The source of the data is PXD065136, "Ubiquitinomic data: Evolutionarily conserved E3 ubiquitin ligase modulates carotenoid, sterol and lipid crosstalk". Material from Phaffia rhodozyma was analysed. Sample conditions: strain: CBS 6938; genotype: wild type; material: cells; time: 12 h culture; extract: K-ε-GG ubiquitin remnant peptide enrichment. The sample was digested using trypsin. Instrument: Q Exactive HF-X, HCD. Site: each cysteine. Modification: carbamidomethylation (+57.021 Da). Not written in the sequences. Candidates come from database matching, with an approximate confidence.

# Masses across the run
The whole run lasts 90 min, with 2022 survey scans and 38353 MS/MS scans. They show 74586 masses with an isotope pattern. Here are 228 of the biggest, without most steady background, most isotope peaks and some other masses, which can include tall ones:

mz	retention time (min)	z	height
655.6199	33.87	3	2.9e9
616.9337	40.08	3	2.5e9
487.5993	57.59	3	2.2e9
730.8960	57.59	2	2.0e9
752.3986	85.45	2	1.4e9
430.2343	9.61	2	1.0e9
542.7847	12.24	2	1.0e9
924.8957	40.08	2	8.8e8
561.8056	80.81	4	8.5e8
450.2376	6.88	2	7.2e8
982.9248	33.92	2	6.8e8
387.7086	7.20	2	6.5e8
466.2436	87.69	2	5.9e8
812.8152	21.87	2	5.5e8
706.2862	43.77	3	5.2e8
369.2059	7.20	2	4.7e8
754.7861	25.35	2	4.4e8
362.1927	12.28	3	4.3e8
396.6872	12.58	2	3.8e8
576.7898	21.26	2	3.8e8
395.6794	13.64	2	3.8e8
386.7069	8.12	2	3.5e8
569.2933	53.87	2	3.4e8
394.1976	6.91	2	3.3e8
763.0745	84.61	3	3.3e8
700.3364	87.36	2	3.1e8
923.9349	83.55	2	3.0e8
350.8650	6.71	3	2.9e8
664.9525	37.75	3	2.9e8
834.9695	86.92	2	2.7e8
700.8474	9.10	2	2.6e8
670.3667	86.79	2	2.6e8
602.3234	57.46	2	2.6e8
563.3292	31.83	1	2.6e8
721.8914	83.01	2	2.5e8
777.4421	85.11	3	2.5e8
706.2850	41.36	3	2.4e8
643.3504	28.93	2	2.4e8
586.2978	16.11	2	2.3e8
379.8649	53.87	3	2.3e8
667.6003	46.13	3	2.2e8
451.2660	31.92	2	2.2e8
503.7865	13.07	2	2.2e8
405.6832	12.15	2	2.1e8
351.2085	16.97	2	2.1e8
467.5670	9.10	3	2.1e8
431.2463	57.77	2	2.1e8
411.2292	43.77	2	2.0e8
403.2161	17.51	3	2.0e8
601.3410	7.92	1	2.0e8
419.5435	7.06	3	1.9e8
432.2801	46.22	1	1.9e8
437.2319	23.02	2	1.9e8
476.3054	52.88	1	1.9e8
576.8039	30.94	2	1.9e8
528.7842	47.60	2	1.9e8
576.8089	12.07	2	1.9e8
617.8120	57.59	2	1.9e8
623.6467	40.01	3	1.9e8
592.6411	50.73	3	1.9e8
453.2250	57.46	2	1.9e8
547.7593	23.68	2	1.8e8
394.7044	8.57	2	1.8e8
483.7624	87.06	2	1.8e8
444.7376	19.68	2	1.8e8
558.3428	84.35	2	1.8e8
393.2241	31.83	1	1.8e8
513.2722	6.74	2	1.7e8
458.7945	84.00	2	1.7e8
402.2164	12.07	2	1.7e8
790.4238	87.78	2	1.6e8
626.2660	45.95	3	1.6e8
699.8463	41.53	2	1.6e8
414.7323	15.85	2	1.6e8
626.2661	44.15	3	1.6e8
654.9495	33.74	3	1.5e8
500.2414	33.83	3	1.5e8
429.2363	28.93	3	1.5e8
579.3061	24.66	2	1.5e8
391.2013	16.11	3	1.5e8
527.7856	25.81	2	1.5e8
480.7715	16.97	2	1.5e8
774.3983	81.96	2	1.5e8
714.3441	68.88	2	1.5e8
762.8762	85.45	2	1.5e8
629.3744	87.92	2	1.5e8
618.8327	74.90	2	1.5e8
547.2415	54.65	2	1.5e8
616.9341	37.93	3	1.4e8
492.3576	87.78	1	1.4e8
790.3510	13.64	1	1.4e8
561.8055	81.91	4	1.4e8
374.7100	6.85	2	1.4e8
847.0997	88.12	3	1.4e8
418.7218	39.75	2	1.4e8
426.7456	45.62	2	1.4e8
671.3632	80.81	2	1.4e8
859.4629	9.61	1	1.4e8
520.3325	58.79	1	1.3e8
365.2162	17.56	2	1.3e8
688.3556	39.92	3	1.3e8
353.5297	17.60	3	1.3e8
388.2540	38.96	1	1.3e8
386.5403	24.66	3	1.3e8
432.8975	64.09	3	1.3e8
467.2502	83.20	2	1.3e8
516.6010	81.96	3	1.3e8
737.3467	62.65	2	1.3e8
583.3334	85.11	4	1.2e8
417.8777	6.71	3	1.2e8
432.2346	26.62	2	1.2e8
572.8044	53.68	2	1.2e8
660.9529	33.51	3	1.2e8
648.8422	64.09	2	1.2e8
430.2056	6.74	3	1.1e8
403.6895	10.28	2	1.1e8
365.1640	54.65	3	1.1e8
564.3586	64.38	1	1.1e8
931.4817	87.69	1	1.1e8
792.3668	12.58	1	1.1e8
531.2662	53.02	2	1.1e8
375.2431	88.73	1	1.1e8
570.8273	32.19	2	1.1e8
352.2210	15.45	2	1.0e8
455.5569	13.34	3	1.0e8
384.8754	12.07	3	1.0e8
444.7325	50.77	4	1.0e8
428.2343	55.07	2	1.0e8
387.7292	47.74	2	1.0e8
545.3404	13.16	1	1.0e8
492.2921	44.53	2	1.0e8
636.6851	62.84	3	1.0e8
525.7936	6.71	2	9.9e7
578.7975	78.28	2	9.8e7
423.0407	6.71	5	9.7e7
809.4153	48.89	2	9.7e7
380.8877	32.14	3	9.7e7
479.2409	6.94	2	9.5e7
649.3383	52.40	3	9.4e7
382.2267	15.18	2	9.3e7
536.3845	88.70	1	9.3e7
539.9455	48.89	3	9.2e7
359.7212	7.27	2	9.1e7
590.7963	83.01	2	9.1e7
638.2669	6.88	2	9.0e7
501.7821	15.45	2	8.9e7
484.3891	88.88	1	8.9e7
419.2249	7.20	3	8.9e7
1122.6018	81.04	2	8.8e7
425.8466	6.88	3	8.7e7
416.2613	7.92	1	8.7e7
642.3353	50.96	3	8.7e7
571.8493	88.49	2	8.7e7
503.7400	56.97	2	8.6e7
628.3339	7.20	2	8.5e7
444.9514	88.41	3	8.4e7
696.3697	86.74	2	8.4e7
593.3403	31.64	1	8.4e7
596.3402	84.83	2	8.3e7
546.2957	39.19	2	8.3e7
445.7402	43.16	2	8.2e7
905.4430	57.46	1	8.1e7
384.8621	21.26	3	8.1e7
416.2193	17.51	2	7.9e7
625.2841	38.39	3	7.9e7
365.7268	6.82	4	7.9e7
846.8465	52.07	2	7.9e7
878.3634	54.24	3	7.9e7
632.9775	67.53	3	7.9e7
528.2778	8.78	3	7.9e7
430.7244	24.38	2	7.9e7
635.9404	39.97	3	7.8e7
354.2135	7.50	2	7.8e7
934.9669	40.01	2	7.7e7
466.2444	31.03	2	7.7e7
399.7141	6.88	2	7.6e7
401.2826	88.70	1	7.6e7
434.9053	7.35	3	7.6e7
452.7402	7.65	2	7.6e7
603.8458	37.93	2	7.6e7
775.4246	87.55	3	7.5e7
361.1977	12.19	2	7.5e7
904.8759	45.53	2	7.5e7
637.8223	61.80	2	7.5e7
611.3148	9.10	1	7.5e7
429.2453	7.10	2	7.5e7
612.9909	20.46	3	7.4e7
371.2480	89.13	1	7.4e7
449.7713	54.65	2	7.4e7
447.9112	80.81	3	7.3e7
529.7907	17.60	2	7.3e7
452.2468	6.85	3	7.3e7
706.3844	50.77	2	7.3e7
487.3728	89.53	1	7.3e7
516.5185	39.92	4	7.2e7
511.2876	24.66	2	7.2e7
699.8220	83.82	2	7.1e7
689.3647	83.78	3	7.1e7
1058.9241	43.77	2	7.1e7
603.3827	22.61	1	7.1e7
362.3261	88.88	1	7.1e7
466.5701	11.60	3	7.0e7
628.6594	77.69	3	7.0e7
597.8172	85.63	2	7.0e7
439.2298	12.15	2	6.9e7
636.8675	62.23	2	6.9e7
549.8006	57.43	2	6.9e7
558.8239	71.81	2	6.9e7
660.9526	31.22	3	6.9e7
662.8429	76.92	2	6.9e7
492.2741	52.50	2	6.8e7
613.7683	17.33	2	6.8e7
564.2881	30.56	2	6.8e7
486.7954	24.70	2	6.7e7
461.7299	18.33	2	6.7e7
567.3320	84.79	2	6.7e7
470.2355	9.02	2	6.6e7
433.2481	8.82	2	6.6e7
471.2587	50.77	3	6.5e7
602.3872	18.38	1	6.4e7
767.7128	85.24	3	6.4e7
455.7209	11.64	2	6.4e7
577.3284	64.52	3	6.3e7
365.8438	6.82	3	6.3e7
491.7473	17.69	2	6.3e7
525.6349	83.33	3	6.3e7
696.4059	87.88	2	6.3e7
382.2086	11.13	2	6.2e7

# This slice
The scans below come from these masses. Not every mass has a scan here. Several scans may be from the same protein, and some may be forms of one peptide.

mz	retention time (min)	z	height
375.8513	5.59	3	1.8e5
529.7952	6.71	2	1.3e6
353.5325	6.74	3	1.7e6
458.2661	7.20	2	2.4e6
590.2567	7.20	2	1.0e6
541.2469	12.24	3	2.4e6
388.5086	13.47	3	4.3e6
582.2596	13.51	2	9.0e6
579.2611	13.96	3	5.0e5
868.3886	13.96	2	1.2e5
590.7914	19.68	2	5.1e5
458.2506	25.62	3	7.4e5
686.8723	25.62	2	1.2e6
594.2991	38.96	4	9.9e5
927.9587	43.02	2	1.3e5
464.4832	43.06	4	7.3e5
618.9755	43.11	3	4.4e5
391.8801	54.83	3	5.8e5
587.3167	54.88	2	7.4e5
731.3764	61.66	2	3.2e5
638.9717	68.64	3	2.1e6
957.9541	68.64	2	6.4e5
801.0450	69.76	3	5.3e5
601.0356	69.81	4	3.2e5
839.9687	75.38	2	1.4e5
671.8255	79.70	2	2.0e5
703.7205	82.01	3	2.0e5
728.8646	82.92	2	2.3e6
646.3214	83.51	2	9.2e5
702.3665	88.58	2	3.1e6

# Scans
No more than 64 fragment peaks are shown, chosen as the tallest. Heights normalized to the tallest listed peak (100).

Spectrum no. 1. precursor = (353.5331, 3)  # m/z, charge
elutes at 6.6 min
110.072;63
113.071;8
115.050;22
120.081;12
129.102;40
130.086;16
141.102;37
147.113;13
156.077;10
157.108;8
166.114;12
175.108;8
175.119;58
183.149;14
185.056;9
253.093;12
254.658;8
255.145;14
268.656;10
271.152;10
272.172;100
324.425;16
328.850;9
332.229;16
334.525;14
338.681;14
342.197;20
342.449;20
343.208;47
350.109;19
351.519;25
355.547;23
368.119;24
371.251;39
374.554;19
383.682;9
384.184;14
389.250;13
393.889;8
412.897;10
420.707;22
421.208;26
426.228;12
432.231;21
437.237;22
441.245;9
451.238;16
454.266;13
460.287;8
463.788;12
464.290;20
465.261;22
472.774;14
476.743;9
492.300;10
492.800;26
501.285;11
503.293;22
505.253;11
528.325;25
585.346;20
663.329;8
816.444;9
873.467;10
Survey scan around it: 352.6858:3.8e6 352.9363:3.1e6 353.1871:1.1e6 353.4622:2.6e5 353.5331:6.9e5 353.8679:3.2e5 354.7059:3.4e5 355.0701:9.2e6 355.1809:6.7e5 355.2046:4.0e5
Fragment ions: 129.10 y1-H2O, 130.09 y1-NH3, 147.11 y1, 271.15 b5^2, 389.25 y2, 437.24 b4-NH3, 454.27 b4
Top hit: KPLDSEK(gg)K - fairly high, 90%

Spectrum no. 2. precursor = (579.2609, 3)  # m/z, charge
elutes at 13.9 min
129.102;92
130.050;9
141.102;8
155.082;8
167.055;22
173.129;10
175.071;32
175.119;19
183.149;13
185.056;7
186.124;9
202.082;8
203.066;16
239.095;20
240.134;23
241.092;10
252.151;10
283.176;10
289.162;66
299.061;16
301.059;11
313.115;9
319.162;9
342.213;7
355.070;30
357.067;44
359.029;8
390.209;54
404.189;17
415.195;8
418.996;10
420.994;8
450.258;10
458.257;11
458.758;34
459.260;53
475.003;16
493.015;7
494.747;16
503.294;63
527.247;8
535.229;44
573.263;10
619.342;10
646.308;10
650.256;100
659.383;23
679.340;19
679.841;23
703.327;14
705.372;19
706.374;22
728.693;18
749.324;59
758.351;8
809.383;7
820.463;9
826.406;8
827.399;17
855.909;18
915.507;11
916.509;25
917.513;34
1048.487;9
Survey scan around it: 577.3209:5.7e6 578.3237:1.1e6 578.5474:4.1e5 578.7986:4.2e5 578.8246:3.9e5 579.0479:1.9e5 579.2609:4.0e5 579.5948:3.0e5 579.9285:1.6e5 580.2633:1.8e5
Fragment ions: 175.07 a2, 175.12 y1, 185.06 b2-H2O, 203.07 b2, 289.16 y2, 313.12 b3-H2O, 404.19 y3, 415.20 internal K(gg)DG, 535.23 y4, 573.26 b4, 650.26 y5, 703.33 y10^2, 749.32 y6, 758.35 y11-H2O^2, 1048.49 y8
Top hit: DSQK(gg)DGK(gg)VDMDNR - fairly high, 90%

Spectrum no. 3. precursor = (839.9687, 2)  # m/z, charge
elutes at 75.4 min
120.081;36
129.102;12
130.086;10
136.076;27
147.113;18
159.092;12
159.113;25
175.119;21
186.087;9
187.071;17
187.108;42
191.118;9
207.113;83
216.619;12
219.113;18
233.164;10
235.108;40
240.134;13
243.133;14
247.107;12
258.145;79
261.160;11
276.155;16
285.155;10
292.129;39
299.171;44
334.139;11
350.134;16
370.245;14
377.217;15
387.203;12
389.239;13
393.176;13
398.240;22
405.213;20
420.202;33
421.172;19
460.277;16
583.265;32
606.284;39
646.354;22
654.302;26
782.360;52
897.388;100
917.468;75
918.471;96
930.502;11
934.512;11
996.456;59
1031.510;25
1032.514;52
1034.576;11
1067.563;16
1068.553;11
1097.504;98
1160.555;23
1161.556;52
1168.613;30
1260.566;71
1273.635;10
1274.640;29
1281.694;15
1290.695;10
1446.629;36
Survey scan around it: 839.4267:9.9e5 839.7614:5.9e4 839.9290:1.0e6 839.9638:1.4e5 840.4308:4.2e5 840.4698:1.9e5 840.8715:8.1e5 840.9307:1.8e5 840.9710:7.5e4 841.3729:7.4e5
Fragment ions: 129.10 y1-H2O, 130.09 y1-NH3, 147.11 y1, 159.09 imm W, 258.15 y2-H2O, 276.16 y2, 285.16 internal GQV, 299.17 b3, 370.25 a4, 389.24 y3, 398.24 b4, 460.28 y4, 646.35 y5, 930.50 y8, 934.51 b9, 1067.56 y9, 1168.61 y10, 1281.69 y11, 1290.70 b12
Top hit: IGQVITHNAVWALEK - high, 99%
Probable second peptide in the scan: SFGEYTVDQAYGGMR (2+), giving 175.12 y1, 235.11 b2, 292.13 b3, 420.20 y4, 421.17 b4, 583.27 y5, 654.30 y6, 782.36 y7, 897.39 y8, 996.46 y9, 1097.50 y10, 1260.57 y11, 1446.63 y13

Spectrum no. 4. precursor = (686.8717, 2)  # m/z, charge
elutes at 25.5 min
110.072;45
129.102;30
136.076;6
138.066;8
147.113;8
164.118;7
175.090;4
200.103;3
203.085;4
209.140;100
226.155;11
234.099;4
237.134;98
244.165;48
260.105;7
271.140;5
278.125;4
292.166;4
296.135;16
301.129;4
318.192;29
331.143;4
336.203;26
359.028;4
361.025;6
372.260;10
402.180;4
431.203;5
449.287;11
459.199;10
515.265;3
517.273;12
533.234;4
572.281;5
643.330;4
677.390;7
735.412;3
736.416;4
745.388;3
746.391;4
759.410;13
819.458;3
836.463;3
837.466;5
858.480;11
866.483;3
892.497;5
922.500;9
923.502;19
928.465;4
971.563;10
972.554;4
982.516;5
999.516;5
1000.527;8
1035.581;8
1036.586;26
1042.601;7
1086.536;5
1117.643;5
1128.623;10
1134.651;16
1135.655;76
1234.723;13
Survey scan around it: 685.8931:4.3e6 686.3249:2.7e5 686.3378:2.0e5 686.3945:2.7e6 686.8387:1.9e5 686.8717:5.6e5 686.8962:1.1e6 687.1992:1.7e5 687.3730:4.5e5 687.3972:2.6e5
Fragment ions: 129.10 y1-H2O, 147.11 y1, 175.09 a2, 203.09 b2, 260.11 b3, 331.14 b4, 402.18 b5, 515.27 b6, 517.27 y5, 759.41 y6, 858.48 y7, 971.56 y8, 1042.60 y9
Top hit: MAGAALVK(gg)GGQQK - fairly high, 90%

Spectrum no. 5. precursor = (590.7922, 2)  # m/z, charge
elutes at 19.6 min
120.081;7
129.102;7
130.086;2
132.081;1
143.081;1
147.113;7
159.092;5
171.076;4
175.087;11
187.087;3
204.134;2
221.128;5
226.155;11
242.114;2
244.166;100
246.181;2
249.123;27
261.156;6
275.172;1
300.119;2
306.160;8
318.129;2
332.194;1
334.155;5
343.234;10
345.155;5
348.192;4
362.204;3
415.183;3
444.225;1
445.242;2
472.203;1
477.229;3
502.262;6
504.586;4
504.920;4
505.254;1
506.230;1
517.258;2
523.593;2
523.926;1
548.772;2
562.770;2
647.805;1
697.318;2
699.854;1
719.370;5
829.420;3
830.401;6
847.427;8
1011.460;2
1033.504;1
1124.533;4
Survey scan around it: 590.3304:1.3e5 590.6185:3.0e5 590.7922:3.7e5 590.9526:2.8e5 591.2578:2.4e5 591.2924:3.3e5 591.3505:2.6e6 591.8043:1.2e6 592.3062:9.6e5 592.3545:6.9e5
Fragment ions: 120.08 imm F, 129.10 y1-H2O, 130.09 y1-NH3, 147.11 y1, 159.09 imm W, 275.17 y2, 306.16 a2, 334.16 b2, 362.20 y3, 477.23 y4, 517.26 y7^2, 719.37 y5, 829.42 y6-H2O, 830.40 y6-NH3, 847.43 y6, 1033.50 y7
Top hit: FWQK(gg)DSQK - high, 99%

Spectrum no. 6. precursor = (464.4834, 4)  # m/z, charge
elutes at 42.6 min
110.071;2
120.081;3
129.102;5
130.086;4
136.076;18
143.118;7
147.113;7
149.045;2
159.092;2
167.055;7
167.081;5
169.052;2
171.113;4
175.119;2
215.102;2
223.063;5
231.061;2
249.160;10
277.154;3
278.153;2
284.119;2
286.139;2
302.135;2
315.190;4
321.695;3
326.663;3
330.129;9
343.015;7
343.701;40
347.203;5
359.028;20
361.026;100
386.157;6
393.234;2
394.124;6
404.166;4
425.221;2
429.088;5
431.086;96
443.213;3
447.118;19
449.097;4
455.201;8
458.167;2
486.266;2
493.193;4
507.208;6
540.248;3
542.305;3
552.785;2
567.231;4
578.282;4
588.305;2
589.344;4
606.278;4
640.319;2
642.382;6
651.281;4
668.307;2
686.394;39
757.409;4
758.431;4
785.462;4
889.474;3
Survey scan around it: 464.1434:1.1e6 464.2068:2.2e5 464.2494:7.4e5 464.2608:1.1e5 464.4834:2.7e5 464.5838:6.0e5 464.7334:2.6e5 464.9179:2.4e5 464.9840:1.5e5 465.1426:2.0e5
Fragment ions: 110.07 imm H, 129.10 y1-H2O, 130.09 y1-NH3, 136.08 imm Y, 147.11 y1, 278.15 y2, 284.12 b4^2, 386.16 b3-H2O, 404.17 b3, 552.79 y10^2, 567.23 b4, 588.31 y11^2, 758.43 y7, 889.47 y8
Top hit: HEHYLASQMGLRPGMK - fairly high, 90%

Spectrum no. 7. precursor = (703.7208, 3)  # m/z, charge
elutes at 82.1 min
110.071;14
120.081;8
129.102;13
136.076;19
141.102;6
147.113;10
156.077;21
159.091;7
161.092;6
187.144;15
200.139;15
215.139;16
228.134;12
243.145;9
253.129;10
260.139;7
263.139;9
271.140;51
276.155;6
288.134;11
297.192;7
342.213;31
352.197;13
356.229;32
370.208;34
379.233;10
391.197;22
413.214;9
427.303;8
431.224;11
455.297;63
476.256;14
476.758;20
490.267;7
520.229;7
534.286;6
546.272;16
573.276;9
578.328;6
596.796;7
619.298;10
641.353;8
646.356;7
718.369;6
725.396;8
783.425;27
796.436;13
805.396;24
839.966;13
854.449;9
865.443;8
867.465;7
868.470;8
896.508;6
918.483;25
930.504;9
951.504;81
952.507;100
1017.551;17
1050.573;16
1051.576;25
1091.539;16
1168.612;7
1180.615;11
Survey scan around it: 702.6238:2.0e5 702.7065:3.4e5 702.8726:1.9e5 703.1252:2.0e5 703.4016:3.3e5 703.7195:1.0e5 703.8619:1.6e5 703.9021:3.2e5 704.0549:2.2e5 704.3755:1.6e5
Against scan 3, the neutral mass is about 430.22 Da heavier. Shared peaks include scan 3's y1, y2, y5, y8 and y10.
Fragment ions: 110.07 imm H, 129.10 y1-H2O, 147.11 y1, 159.09 imm W, 161.09 a2, 276.16 y2, 352.20 internal ITH, 413.21 b3-H2O, 431.22 b3, 534.29 y9^2, 641.35 y11^2, 646.36 y5, 783.43 y14^2, 839.97 y15^2, 930.50 y8, 1168.61 y10
Top hit: TSK(gg)IGQVITHNAVWALEK - high, 99%
Probable second peptide in the scan: NLYVISVVGCGAR (2+), giving 228.13 b2, 391.20 b3, 490.27 b4, 520.23 y5, 619.30 y6, 718.37 y7, 805.40 y8, 918.48 y9, 1017.55 y10, 1180.62 y11

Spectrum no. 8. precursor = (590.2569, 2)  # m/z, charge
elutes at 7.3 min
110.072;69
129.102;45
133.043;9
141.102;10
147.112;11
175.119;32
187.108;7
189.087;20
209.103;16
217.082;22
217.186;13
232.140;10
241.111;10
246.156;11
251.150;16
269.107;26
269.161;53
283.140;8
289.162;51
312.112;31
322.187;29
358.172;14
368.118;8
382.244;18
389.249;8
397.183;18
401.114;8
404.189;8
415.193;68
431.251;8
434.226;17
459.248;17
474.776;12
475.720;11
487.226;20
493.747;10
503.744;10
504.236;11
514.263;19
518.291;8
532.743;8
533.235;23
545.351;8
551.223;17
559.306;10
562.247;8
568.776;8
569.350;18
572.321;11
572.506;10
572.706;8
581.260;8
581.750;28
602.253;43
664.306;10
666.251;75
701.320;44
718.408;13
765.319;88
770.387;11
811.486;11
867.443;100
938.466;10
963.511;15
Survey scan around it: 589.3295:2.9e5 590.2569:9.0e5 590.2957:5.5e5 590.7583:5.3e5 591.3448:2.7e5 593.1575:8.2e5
Compared with scan 2, the neutral mass is about 556.26 Da lighter. Recurring here: that scan's y1, y2 and y3.
Fragment ions: 175.12 y1, 289.16 y2, 397.18 b3-H2O, 404.19 y3, 415.19 b3, 487.23 y4-CH4SO, 504.24 y7^2, 514.26 b4, 532.74 y8^2, 551.22 y4, 602.25 y5-CH4SO, 666.25 y5, 701.32 y6-CH4SO, 765.32 y6
Top hit: DGK(gg)VDM(ox)DNR - high, 99%

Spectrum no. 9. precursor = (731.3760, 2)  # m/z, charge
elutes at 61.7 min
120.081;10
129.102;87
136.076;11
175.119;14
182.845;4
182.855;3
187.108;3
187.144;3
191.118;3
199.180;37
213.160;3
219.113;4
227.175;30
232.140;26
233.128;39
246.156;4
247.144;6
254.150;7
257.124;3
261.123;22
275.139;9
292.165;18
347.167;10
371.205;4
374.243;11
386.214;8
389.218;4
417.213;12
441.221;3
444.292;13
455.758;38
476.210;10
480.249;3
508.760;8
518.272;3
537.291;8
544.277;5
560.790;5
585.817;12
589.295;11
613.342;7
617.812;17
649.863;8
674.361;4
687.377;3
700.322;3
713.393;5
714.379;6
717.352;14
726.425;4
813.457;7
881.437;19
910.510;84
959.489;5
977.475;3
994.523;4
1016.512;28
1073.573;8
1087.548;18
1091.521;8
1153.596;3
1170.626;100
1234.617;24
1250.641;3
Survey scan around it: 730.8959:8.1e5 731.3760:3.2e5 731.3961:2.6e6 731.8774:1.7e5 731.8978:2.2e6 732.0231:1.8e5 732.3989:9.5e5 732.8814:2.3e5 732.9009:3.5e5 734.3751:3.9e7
Fragment ions: 120.08 imm F, 175.12 y1, 187.14 a2, 246.16 y2, 254.15 b3-H2O, 977.48 y8, 1091.52 y9
Top hit: ITGVNNNDFQIAR - fairly high, 90%
Probable second peptide in the scan: YKPYPSINLPNR (2+), giving 292.17 b2, 386.21 y3, 389.22 b3, 613.34 y5, 726.43 y6, 813.46 y7, 910.51 y8, 1073.57 y9, 1170.63 y10

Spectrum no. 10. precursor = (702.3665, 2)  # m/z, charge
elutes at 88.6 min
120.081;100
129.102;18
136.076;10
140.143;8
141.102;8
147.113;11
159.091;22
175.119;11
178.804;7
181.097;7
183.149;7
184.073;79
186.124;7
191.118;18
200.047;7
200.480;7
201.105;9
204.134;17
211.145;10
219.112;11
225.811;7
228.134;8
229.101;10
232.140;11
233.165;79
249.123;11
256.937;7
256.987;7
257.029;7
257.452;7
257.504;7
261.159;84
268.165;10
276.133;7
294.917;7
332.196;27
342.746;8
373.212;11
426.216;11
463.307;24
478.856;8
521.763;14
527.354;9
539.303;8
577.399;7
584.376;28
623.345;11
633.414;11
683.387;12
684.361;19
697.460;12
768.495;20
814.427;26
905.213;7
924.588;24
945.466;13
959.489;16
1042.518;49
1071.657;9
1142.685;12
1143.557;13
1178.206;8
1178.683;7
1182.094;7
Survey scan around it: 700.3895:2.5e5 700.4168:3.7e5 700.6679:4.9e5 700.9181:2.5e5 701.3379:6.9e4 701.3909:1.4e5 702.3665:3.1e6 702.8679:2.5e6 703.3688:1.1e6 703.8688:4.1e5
Fragment ions: 120.08 imm F, 136.08 imm Y, 175.12 y1, 233.17 a2, 261.16 b2, 521.76 y8^2, 683.39 y5, 814.43 y6, 945.47 y7, 1042.52 y8, 1143.56 y9
Top hit: IFTPMMFYVVR - high, 99%

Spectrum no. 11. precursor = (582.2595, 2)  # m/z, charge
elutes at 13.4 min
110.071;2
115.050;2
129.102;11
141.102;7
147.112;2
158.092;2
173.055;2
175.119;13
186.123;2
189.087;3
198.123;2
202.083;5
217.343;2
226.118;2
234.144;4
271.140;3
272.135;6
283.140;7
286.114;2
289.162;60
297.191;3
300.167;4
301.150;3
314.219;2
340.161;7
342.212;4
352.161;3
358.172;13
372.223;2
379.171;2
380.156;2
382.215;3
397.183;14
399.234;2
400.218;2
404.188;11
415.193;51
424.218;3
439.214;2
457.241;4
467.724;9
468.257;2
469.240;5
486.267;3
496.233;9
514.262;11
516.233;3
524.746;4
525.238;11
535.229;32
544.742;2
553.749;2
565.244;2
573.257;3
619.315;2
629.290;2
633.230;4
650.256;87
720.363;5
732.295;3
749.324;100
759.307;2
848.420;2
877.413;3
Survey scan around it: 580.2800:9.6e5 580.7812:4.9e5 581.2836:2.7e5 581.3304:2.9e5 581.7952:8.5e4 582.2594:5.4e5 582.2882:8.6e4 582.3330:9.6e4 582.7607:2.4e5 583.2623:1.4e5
Compared with scan 8, the neutral mass is about 15.99 Da lighter. Recurring here: scan 8's b3, b4, y1, y2 and y3. Moved by the same mass, divided by the ion's charge: scan 8's y4 to 535.23, y5 to 650.26, y6 to 749.32, y7^2 to 496.23, y8^2 to 524.75.
Fragment ions: 158.09 y1-NH3, 173.06 b2, 175.12 y1, 272.14 y2-NH3, 289.16 y2, 300.17 internal GK(gg), 314.22 internal K(gg)V-CO, 342.21 internal K(gg)V, 397.18 b3-H2O, 399.23 internal GK(gg)V, 404.19 y3, 415.19 b3, 457.24 internal K(gg)VD, 486.27 a4, 496.23 y7^2, 514.26 b4, 516.23 y8-NH3^2, 524.75 y8^2, 535.23 y4, 573.26 precursor-H2O^2, 629.29 b5, 633.23 y5-NH3, 650.26 y5, 732.30 y6-NH3, 749.32 y6
Top hit: DGK(gg)VDMDNR - high, 99%

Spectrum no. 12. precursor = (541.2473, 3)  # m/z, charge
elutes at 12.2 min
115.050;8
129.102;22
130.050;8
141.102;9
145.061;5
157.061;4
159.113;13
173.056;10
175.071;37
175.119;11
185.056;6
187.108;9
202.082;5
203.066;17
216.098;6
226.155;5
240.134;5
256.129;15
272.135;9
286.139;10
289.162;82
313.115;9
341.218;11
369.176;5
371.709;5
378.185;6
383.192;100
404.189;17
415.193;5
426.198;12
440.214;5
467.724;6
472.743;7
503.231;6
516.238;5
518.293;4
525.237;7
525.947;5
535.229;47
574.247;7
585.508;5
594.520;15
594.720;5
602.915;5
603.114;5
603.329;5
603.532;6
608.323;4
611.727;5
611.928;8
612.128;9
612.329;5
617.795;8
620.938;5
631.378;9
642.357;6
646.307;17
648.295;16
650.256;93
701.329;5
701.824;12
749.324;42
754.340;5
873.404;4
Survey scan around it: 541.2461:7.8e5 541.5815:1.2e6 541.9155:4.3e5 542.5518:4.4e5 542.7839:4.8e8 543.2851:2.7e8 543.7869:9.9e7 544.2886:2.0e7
Against scan 2, the neutral mass is about 114.04 Da lighter. The peaks in common include that scan's b2, y1, y2, y3, y4, y5 and y6. Shifted by that mass, divided by the ion's charge: scan 2's y10^2 to 646.31.
Fragment ions: 145.06 internal DG-CO, 173.06 internal DG, 175.07 a2, 175.12 y1, 185.06 b2-H2O, 203.07 b2, 216.10 internal SQ, 272.14 y2-NH3, 289.16 y2, 313.12 b3-H2O, 404.19 y3, 415.19 internal K(gg)DG, 467.72 y8^2, 525.24 y9^2, 535.23 y4, 646.31 y10^2, 650.26 y5, 701.33 y11-H2O^2, 701.82 y11-NH3^2, 749.32 y6, 873.40 b7
Top hit: DSQK(gg)DGKVDMDNR - medium, 75%; alternatively DSQKDGK(gg)VDMDNR - very low, 25%

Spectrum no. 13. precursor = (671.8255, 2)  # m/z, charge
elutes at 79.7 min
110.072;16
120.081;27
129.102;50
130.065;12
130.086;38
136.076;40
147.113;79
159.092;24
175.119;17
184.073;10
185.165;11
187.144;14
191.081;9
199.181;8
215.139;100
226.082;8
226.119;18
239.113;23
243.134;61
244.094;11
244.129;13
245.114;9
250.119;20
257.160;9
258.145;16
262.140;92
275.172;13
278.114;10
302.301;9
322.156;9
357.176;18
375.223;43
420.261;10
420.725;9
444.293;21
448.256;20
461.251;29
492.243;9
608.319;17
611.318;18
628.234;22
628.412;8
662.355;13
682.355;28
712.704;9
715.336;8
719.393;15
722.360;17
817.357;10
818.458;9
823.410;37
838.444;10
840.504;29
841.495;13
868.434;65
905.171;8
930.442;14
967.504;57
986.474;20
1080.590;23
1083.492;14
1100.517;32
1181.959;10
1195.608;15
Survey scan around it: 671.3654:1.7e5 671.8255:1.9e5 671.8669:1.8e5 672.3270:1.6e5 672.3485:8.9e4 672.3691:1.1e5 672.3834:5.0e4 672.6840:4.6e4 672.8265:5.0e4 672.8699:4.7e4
Fragment ions: 120.08 imm F, 129.10 y1-H2O, 130.09 y1-NH3, 136.08 imm Y, 147.11 y1, 159.09 imm W, 215.14 a2, 226.08 internal EN-H2O, 243.13 b2, 244.09 internal EN, 250.12 internal NY-CO, 257.16 y2-H2O, 258.15 y2-NH3, 275.17 y2, 278.11 internal NY, 357.18 b3, 461.25 y3, 608.32 y4, 722.36 y5, 823.41 y6, 986.47 y7, 1083.49 y8-NH3, 1100.52 y8
Top hit: LENYTNFWQK - high, 99%

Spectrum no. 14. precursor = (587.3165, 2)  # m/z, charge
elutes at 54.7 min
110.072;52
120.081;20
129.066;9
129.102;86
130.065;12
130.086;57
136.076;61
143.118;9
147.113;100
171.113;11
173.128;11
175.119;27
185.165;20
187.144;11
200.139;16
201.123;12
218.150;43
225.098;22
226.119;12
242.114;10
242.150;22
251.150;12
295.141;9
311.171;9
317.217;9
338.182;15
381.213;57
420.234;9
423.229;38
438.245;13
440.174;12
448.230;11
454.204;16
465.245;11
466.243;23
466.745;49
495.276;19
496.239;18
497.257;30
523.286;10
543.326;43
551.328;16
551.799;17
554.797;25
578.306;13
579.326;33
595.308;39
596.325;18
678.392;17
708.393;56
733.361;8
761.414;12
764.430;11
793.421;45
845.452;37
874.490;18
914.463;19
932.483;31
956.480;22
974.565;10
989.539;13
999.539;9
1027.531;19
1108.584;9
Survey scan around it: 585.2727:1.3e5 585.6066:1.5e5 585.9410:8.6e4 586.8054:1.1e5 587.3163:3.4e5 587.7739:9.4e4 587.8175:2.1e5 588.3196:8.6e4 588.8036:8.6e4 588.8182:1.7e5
Fragment ions: 110.07 imm H, 129.07 b2, 129.10 y1-H2O, 130.09 y1-NH3, 136.08 imm Y, 143.12 internal GL-CO, 147.11 y1, 171.11 internal GL, 200.14 y2-H2O, 201.12 y2-NH3, 218.15 y2, 225.10 internal SH, 242.15 b3, 251.15 internal HL, 311.17 b4-H2O, 338.18 internal LSH, 381.21 y3, 423.23 y7^2, 438.25 a5, 448.23 b5-H2O, 465.25 internal HLVD, 466.24 b5, 466.75 y8^2, 496.24 y4, 523.29 y9^2, 551.33 a6, 551.80 y10^2, 578.31 precursor-H2O^2, 579.33 b6, 595.31 y5, 678.39 b7, 708.39 y6, 793.42 b8, 845.45 y7, 932.48 y8, 956.48 b9
Top hit: AGLSHLVDYAK - high, 99%

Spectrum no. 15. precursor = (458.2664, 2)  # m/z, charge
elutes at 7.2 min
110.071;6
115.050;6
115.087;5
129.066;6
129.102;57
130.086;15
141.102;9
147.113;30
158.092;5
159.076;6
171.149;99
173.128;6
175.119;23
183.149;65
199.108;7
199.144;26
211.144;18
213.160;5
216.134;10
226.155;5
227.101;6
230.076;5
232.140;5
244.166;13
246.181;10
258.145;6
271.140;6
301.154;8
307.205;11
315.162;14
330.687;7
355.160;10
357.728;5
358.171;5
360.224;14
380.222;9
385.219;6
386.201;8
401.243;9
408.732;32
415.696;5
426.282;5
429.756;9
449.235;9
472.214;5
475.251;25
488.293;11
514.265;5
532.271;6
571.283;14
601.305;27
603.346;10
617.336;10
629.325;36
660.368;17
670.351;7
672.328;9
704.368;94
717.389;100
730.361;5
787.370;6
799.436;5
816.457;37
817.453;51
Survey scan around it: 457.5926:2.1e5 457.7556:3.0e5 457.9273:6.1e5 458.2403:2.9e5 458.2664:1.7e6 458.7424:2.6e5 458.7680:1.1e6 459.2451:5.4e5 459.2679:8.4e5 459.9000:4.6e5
Fragment ions: 129.10 y1-H2O, 130.09 y1-NH3, 147.11 y1, 171.15 a2, 199.14 b2, 246.18 y2, 360.22 y3, 408.73 y6^2, 472.21 internal K(gg)DN, 475.25 y4, 571.28 internal VK(gg)DN, 670.35 b5, 717.39 y5, 799.44 y6-NH3, 816.46 y6
Top hit: VVK(gg)DNVK - high, 99%

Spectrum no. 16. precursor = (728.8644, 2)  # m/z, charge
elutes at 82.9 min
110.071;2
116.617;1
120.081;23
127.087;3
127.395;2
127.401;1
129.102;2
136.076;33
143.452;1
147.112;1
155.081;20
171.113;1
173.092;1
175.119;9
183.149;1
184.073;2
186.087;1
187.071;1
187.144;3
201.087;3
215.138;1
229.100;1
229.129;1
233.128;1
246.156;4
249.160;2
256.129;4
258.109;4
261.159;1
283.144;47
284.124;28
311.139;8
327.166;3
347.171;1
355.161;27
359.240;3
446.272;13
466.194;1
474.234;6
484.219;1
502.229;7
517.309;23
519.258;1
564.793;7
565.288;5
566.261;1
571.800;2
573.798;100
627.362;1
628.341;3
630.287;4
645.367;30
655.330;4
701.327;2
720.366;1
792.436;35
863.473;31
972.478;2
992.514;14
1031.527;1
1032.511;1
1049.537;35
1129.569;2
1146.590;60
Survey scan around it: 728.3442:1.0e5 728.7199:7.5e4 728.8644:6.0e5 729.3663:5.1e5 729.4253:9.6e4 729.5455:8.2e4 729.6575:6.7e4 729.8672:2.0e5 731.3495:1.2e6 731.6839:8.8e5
Fragment ions: 120.08 imm F, 127.09 internal PG-CO, 136.08 imm Y, 155.08 internal PG, 173.09 internal EA-CO, 175.12 y1, 187.07 internal GE, 201.09 internal EA, 229.13 y2-NH3, 246.16 y2, 258.11 internal GEA, 283.14 a2, 284.12 internal PGE, 311.14 b2, 347.17 internal AFQ, 355.16 internal PGEA, 359.24 y3, 446.27 y4, 502.23 internal PGEAF, 517.31 y5, 564.79 y11-H2O^2, 565.29 y11-NH3^2, 573.80 y11^2, 627.36 y6-H2O, 628.34 y6-NH3, 630.29 internal PGEAFQ, 645.37 y6, 655.33 y12^2, 792.44 y7, 863.47 y8, 992.51 y9, 1031.53 y10-H2O, 1032.51 y10-NH3, 1049.54 y10, 1129.57 y11-NH3, 1146.59 y11
Top hit: FYPGEAFQASLAR - high, 99%

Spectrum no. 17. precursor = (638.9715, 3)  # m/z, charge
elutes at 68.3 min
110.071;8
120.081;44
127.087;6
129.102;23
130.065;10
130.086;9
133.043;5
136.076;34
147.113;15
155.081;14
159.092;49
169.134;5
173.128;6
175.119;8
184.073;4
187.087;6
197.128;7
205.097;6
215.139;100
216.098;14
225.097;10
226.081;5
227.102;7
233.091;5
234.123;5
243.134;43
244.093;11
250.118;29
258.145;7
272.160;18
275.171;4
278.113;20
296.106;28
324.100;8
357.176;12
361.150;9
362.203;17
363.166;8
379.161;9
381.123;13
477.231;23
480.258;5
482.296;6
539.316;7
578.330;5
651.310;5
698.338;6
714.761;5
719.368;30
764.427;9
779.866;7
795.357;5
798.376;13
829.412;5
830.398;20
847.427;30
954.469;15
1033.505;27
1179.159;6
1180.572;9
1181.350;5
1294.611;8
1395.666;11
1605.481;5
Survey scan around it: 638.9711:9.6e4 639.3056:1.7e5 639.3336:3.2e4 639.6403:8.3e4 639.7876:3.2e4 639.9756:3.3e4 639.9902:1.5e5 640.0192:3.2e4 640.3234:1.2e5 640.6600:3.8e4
Relative to scan 5, this peptide measures about 734.32 Da heavier. Recurring here: that scan's y1, y2, y3, y4, y5, y6 and y7.
Fragment ions: 120.08 imm F, 129.10 y1-H2O, 130.09 y1-NH3, 136.08 imm Y, 147.11 y1, 159.09 imm W, 215.14 a2, 216.10 internal TN, 226.08 internal EN-H2O, 243.13 b2, 244.09 internal EN, 250.12 internal NY-CO, 258.15 y2-NH3, 275.17 y2, 278.11 internal NY, 357.18 b3, 361.15 internal NYT-H2O, 362.20 y3, 363.17 internal TNF, 379.16 internal NYT, 477.23 y4, 698.34 y10^2, 719.37 y5, 779.87 y11^2, 829.41 y6-H2O, 830.40 y6-NH3, 847.43 y6, 1033.51 y7, 1180.57 y8, 1294.61 y9, 1395.67 y10
Top hit: LENYTNFWQK(gg)DSQK - high, 99%

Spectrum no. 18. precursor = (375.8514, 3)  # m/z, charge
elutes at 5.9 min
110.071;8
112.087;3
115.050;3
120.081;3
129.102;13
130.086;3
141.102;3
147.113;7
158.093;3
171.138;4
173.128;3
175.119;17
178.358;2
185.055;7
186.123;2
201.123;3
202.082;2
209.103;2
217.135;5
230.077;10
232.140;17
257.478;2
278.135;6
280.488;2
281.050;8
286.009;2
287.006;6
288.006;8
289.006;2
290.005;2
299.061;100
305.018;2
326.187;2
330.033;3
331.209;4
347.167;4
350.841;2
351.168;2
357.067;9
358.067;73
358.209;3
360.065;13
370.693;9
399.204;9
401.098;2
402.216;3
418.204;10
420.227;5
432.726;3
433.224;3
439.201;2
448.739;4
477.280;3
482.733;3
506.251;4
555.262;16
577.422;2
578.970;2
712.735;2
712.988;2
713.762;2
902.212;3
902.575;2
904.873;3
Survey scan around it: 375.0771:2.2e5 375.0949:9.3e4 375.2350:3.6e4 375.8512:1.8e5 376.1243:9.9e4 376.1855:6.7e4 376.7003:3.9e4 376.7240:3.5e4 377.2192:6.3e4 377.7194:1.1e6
Fragment ions: 110.07 imm H, 112.09 imm R-NH3, 158.09 y1-NH3, 175.12 y1, 202.08 a2, 230.08 b2, 232.14 y2, 278.14 y5^2, 347.17 y3, 399.20 y6^2, 418.20 y4, 448.74 y7^2, 555.26 y5
Top hit: DNVK(gg)HADGR - high, 98%

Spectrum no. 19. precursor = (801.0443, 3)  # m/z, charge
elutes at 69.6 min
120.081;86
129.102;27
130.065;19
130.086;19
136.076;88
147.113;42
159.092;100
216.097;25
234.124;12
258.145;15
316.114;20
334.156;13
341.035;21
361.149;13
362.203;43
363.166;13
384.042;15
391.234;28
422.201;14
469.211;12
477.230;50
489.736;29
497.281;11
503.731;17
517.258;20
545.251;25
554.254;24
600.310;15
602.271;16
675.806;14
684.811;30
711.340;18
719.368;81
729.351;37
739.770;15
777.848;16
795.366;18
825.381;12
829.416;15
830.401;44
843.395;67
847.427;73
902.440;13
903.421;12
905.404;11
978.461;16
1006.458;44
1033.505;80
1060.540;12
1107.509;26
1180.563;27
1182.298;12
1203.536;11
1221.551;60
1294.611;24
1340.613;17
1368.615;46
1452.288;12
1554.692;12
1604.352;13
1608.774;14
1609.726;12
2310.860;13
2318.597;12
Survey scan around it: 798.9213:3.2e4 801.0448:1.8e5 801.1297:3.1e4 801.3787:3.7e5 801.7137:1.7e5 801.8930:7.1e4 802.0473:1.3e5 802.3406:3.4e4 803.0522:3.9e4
Against scan 17, this peptide measures about 486.22 Da heavier. The peaks in common include that scan's y1, y3, y4, y5, y6, y7, y8 and y9. Moved by the same mass: that scan's b2 to 729.35 (b6 here), b3 to 843.40 (b7 here).
Fragment ions: 120.08 imm F, 129.10 y1-H2O, 130.09 y1-NH3, 136.08 imm Y, 147.11 y1, 159.09 imm W, 216.10 internal TN, 258.15 y2-NH3, 334.16 internal FW, 362.20 y3, 363.17 internal TNF, 422.20 b7^2, 469.21 b4-H2O, 477.23 y4, 503.73 b8^2, 517.26 y7^2, 545.25 b9-H2O^2, 554.25 b9^2, 600.31 b5, 602.27 b10-H2O^2, 675.81 b11-H2O^2, 684.81 b11^2, 711.34 b6-H2O, 719.37 y5, 729.35 b6, 777.85 b12^2, 795.37 precursor-NH3^3, 825.38 b7-H2O, 829.42 y6-H2O, 830.40 y6-NH3, 843.40 b7, 847.43 y6, 978.46 a8, 1006.46 b8, 1033.51 y7, 1107.51 b9, 1180.56 y8, 1203.54 b10-H2O, 1221.55 b10, 1294.61 y9, 1340.61 a11, 1368.62 b11, 1554.69 b12
Top hit: ESNRLENYTNFWQK(gg)DSQK - high, 99%

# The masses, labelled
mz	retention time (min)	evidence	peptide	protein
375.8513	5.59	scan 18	DNVK(gg)HADGR	Sterol 24-C-methyltransferase (A0A0F7SW91)
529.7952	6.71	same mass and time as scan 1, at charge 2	KPLDSEK(gg)K	Sterol 24-C-methyltransferase (A0A0F7SW91)
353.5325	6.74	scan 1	KPLDSEK(gg)K	Sterol 24-C-methyltransferase (A0A0F7SW91)
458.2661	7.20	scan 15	VVK(gg)DNVK	Sterol 24-C-methyltransferase (A0A0F7SW91)
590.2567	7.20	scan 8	DGK(gg)VDM(ox)DNR	Sterol 24-C-methyltransferase (A0A0F7SW91)
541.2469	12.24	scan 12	DSQK(gg)DGKVDMDNR (site uncertain)	Sterol 24-C-methyltransferase (A0A0F7SW91)
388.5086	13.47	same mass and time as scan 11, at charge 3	DGK(gg)VDMDNR	Sterol 24-C-methyltransferase (A0A0F7SW91)
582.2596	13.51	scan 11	DGK(gg)VDMDNR	Sterol 24-C-methyltransferase (A0A0F7SW91)
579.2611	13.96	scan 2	DSQK(gg)DGK(gg)VDMDNR	Sterol 24-C-methyltransferase (A0A0F7SW91)
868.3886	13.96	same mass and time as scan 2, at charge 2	DSQK(gg)DGK(gg)VDMDNR	Sterol 24-C-methyltransferase (A0A0F7SW91)
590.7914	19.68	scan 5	FWQK(gg)DSQK	Sterol 24-C-methyltransferase (A0A0F7SW91)
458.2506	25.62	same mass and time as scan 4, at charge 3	MAGAALVK(gg)GGQQK	Sterol 24-C-methyltransferase (A0A0F7SW91)
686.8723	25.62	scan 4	MAGAALVK(gg)GGQQK	Sterol 24-C-methyltransferase (A0A0F7SW91)
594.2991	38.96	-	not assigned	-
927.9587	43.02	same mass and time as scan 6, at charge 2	HEHYLASQMGLRPGMK	Sterol 24-C-methyltransferase (A0A0F7SW91)
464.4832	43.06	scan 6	HEHYLASQMGLRPGMK	Sterol 24-C-methyltransferase (A0A0F7SW91)
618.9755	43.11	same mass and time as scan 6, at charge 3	HEHYLASQMGLRPGMK	Sterol 24-C-methyltransferase (A0A0F7SW91)
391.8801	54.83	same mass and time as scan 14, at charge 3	AGLSHLVDYAK	Sterol 24-C-methyltransferase (A0A0F7SW91)
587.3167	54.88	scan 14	AGLSHLVDYAK	Sterol 24-C-methyltransferase (A0A0F7SW91)
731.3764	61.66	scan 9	ITGVNNNDFQIAR	Sterol 24-C-methyltransferase (A0A0F7SW91)
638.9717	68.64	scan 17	LENYTNFWQK(gg)DSQK	Sterol 24-C-methyltransferase (A0A0F7SW91)
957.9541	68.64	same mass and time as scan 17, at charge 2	LENYTNFWQK(gg)DSQK	Sterol 24-C-methyltransferase (A0A0F7SW91)
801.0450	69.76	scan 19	ESNRLENYTNFWQK(gg)DSQK	Sterol 24-C-methyltransferase (A0A0F7SW91)
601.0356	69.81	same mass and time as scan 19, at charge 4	ESNRLENYTNFWQK(gg)DSQK	Sterol 24-C-methyltransferase (A0A0F7SW91)
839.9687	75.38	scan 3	IGQVITHNAVWALEK	Sterol 24-C-methyltransferase (A0A0F7SW91)
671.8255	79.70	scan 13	LENYTNFWQK	Sterol 24-C-methyltransferase (A0A0F7SW91)
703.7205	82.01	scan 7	TSK(gg)IGQVITHNAVWALEK	Sterol 24-C-methyltransferase (A0A0F7SW91)
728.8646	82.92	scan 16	FYPGEAFQASLAR	Sterol 24-C-methyltransferase (A0A0F7SW91)
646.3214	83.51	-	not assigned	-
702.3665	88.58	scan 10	IFTPMMFYVVR	Sterol 24-C-methyltransferase (A0A0F7SW91)

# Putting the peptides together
- Scans 1, 2, 3, 4, 5, 6, 7, 8, 9, 10, 11, 12, 13, 14, 15, 16, 17, 18 and 19: 17 peptides of Sterol 24-C-methyltransferase (A0A0F7SW91, Phaffia rhodozyma). These scans cover residues 2-40, 69-97, 120-132, 140-150, 286-303 and 320-351 of its 351 residues.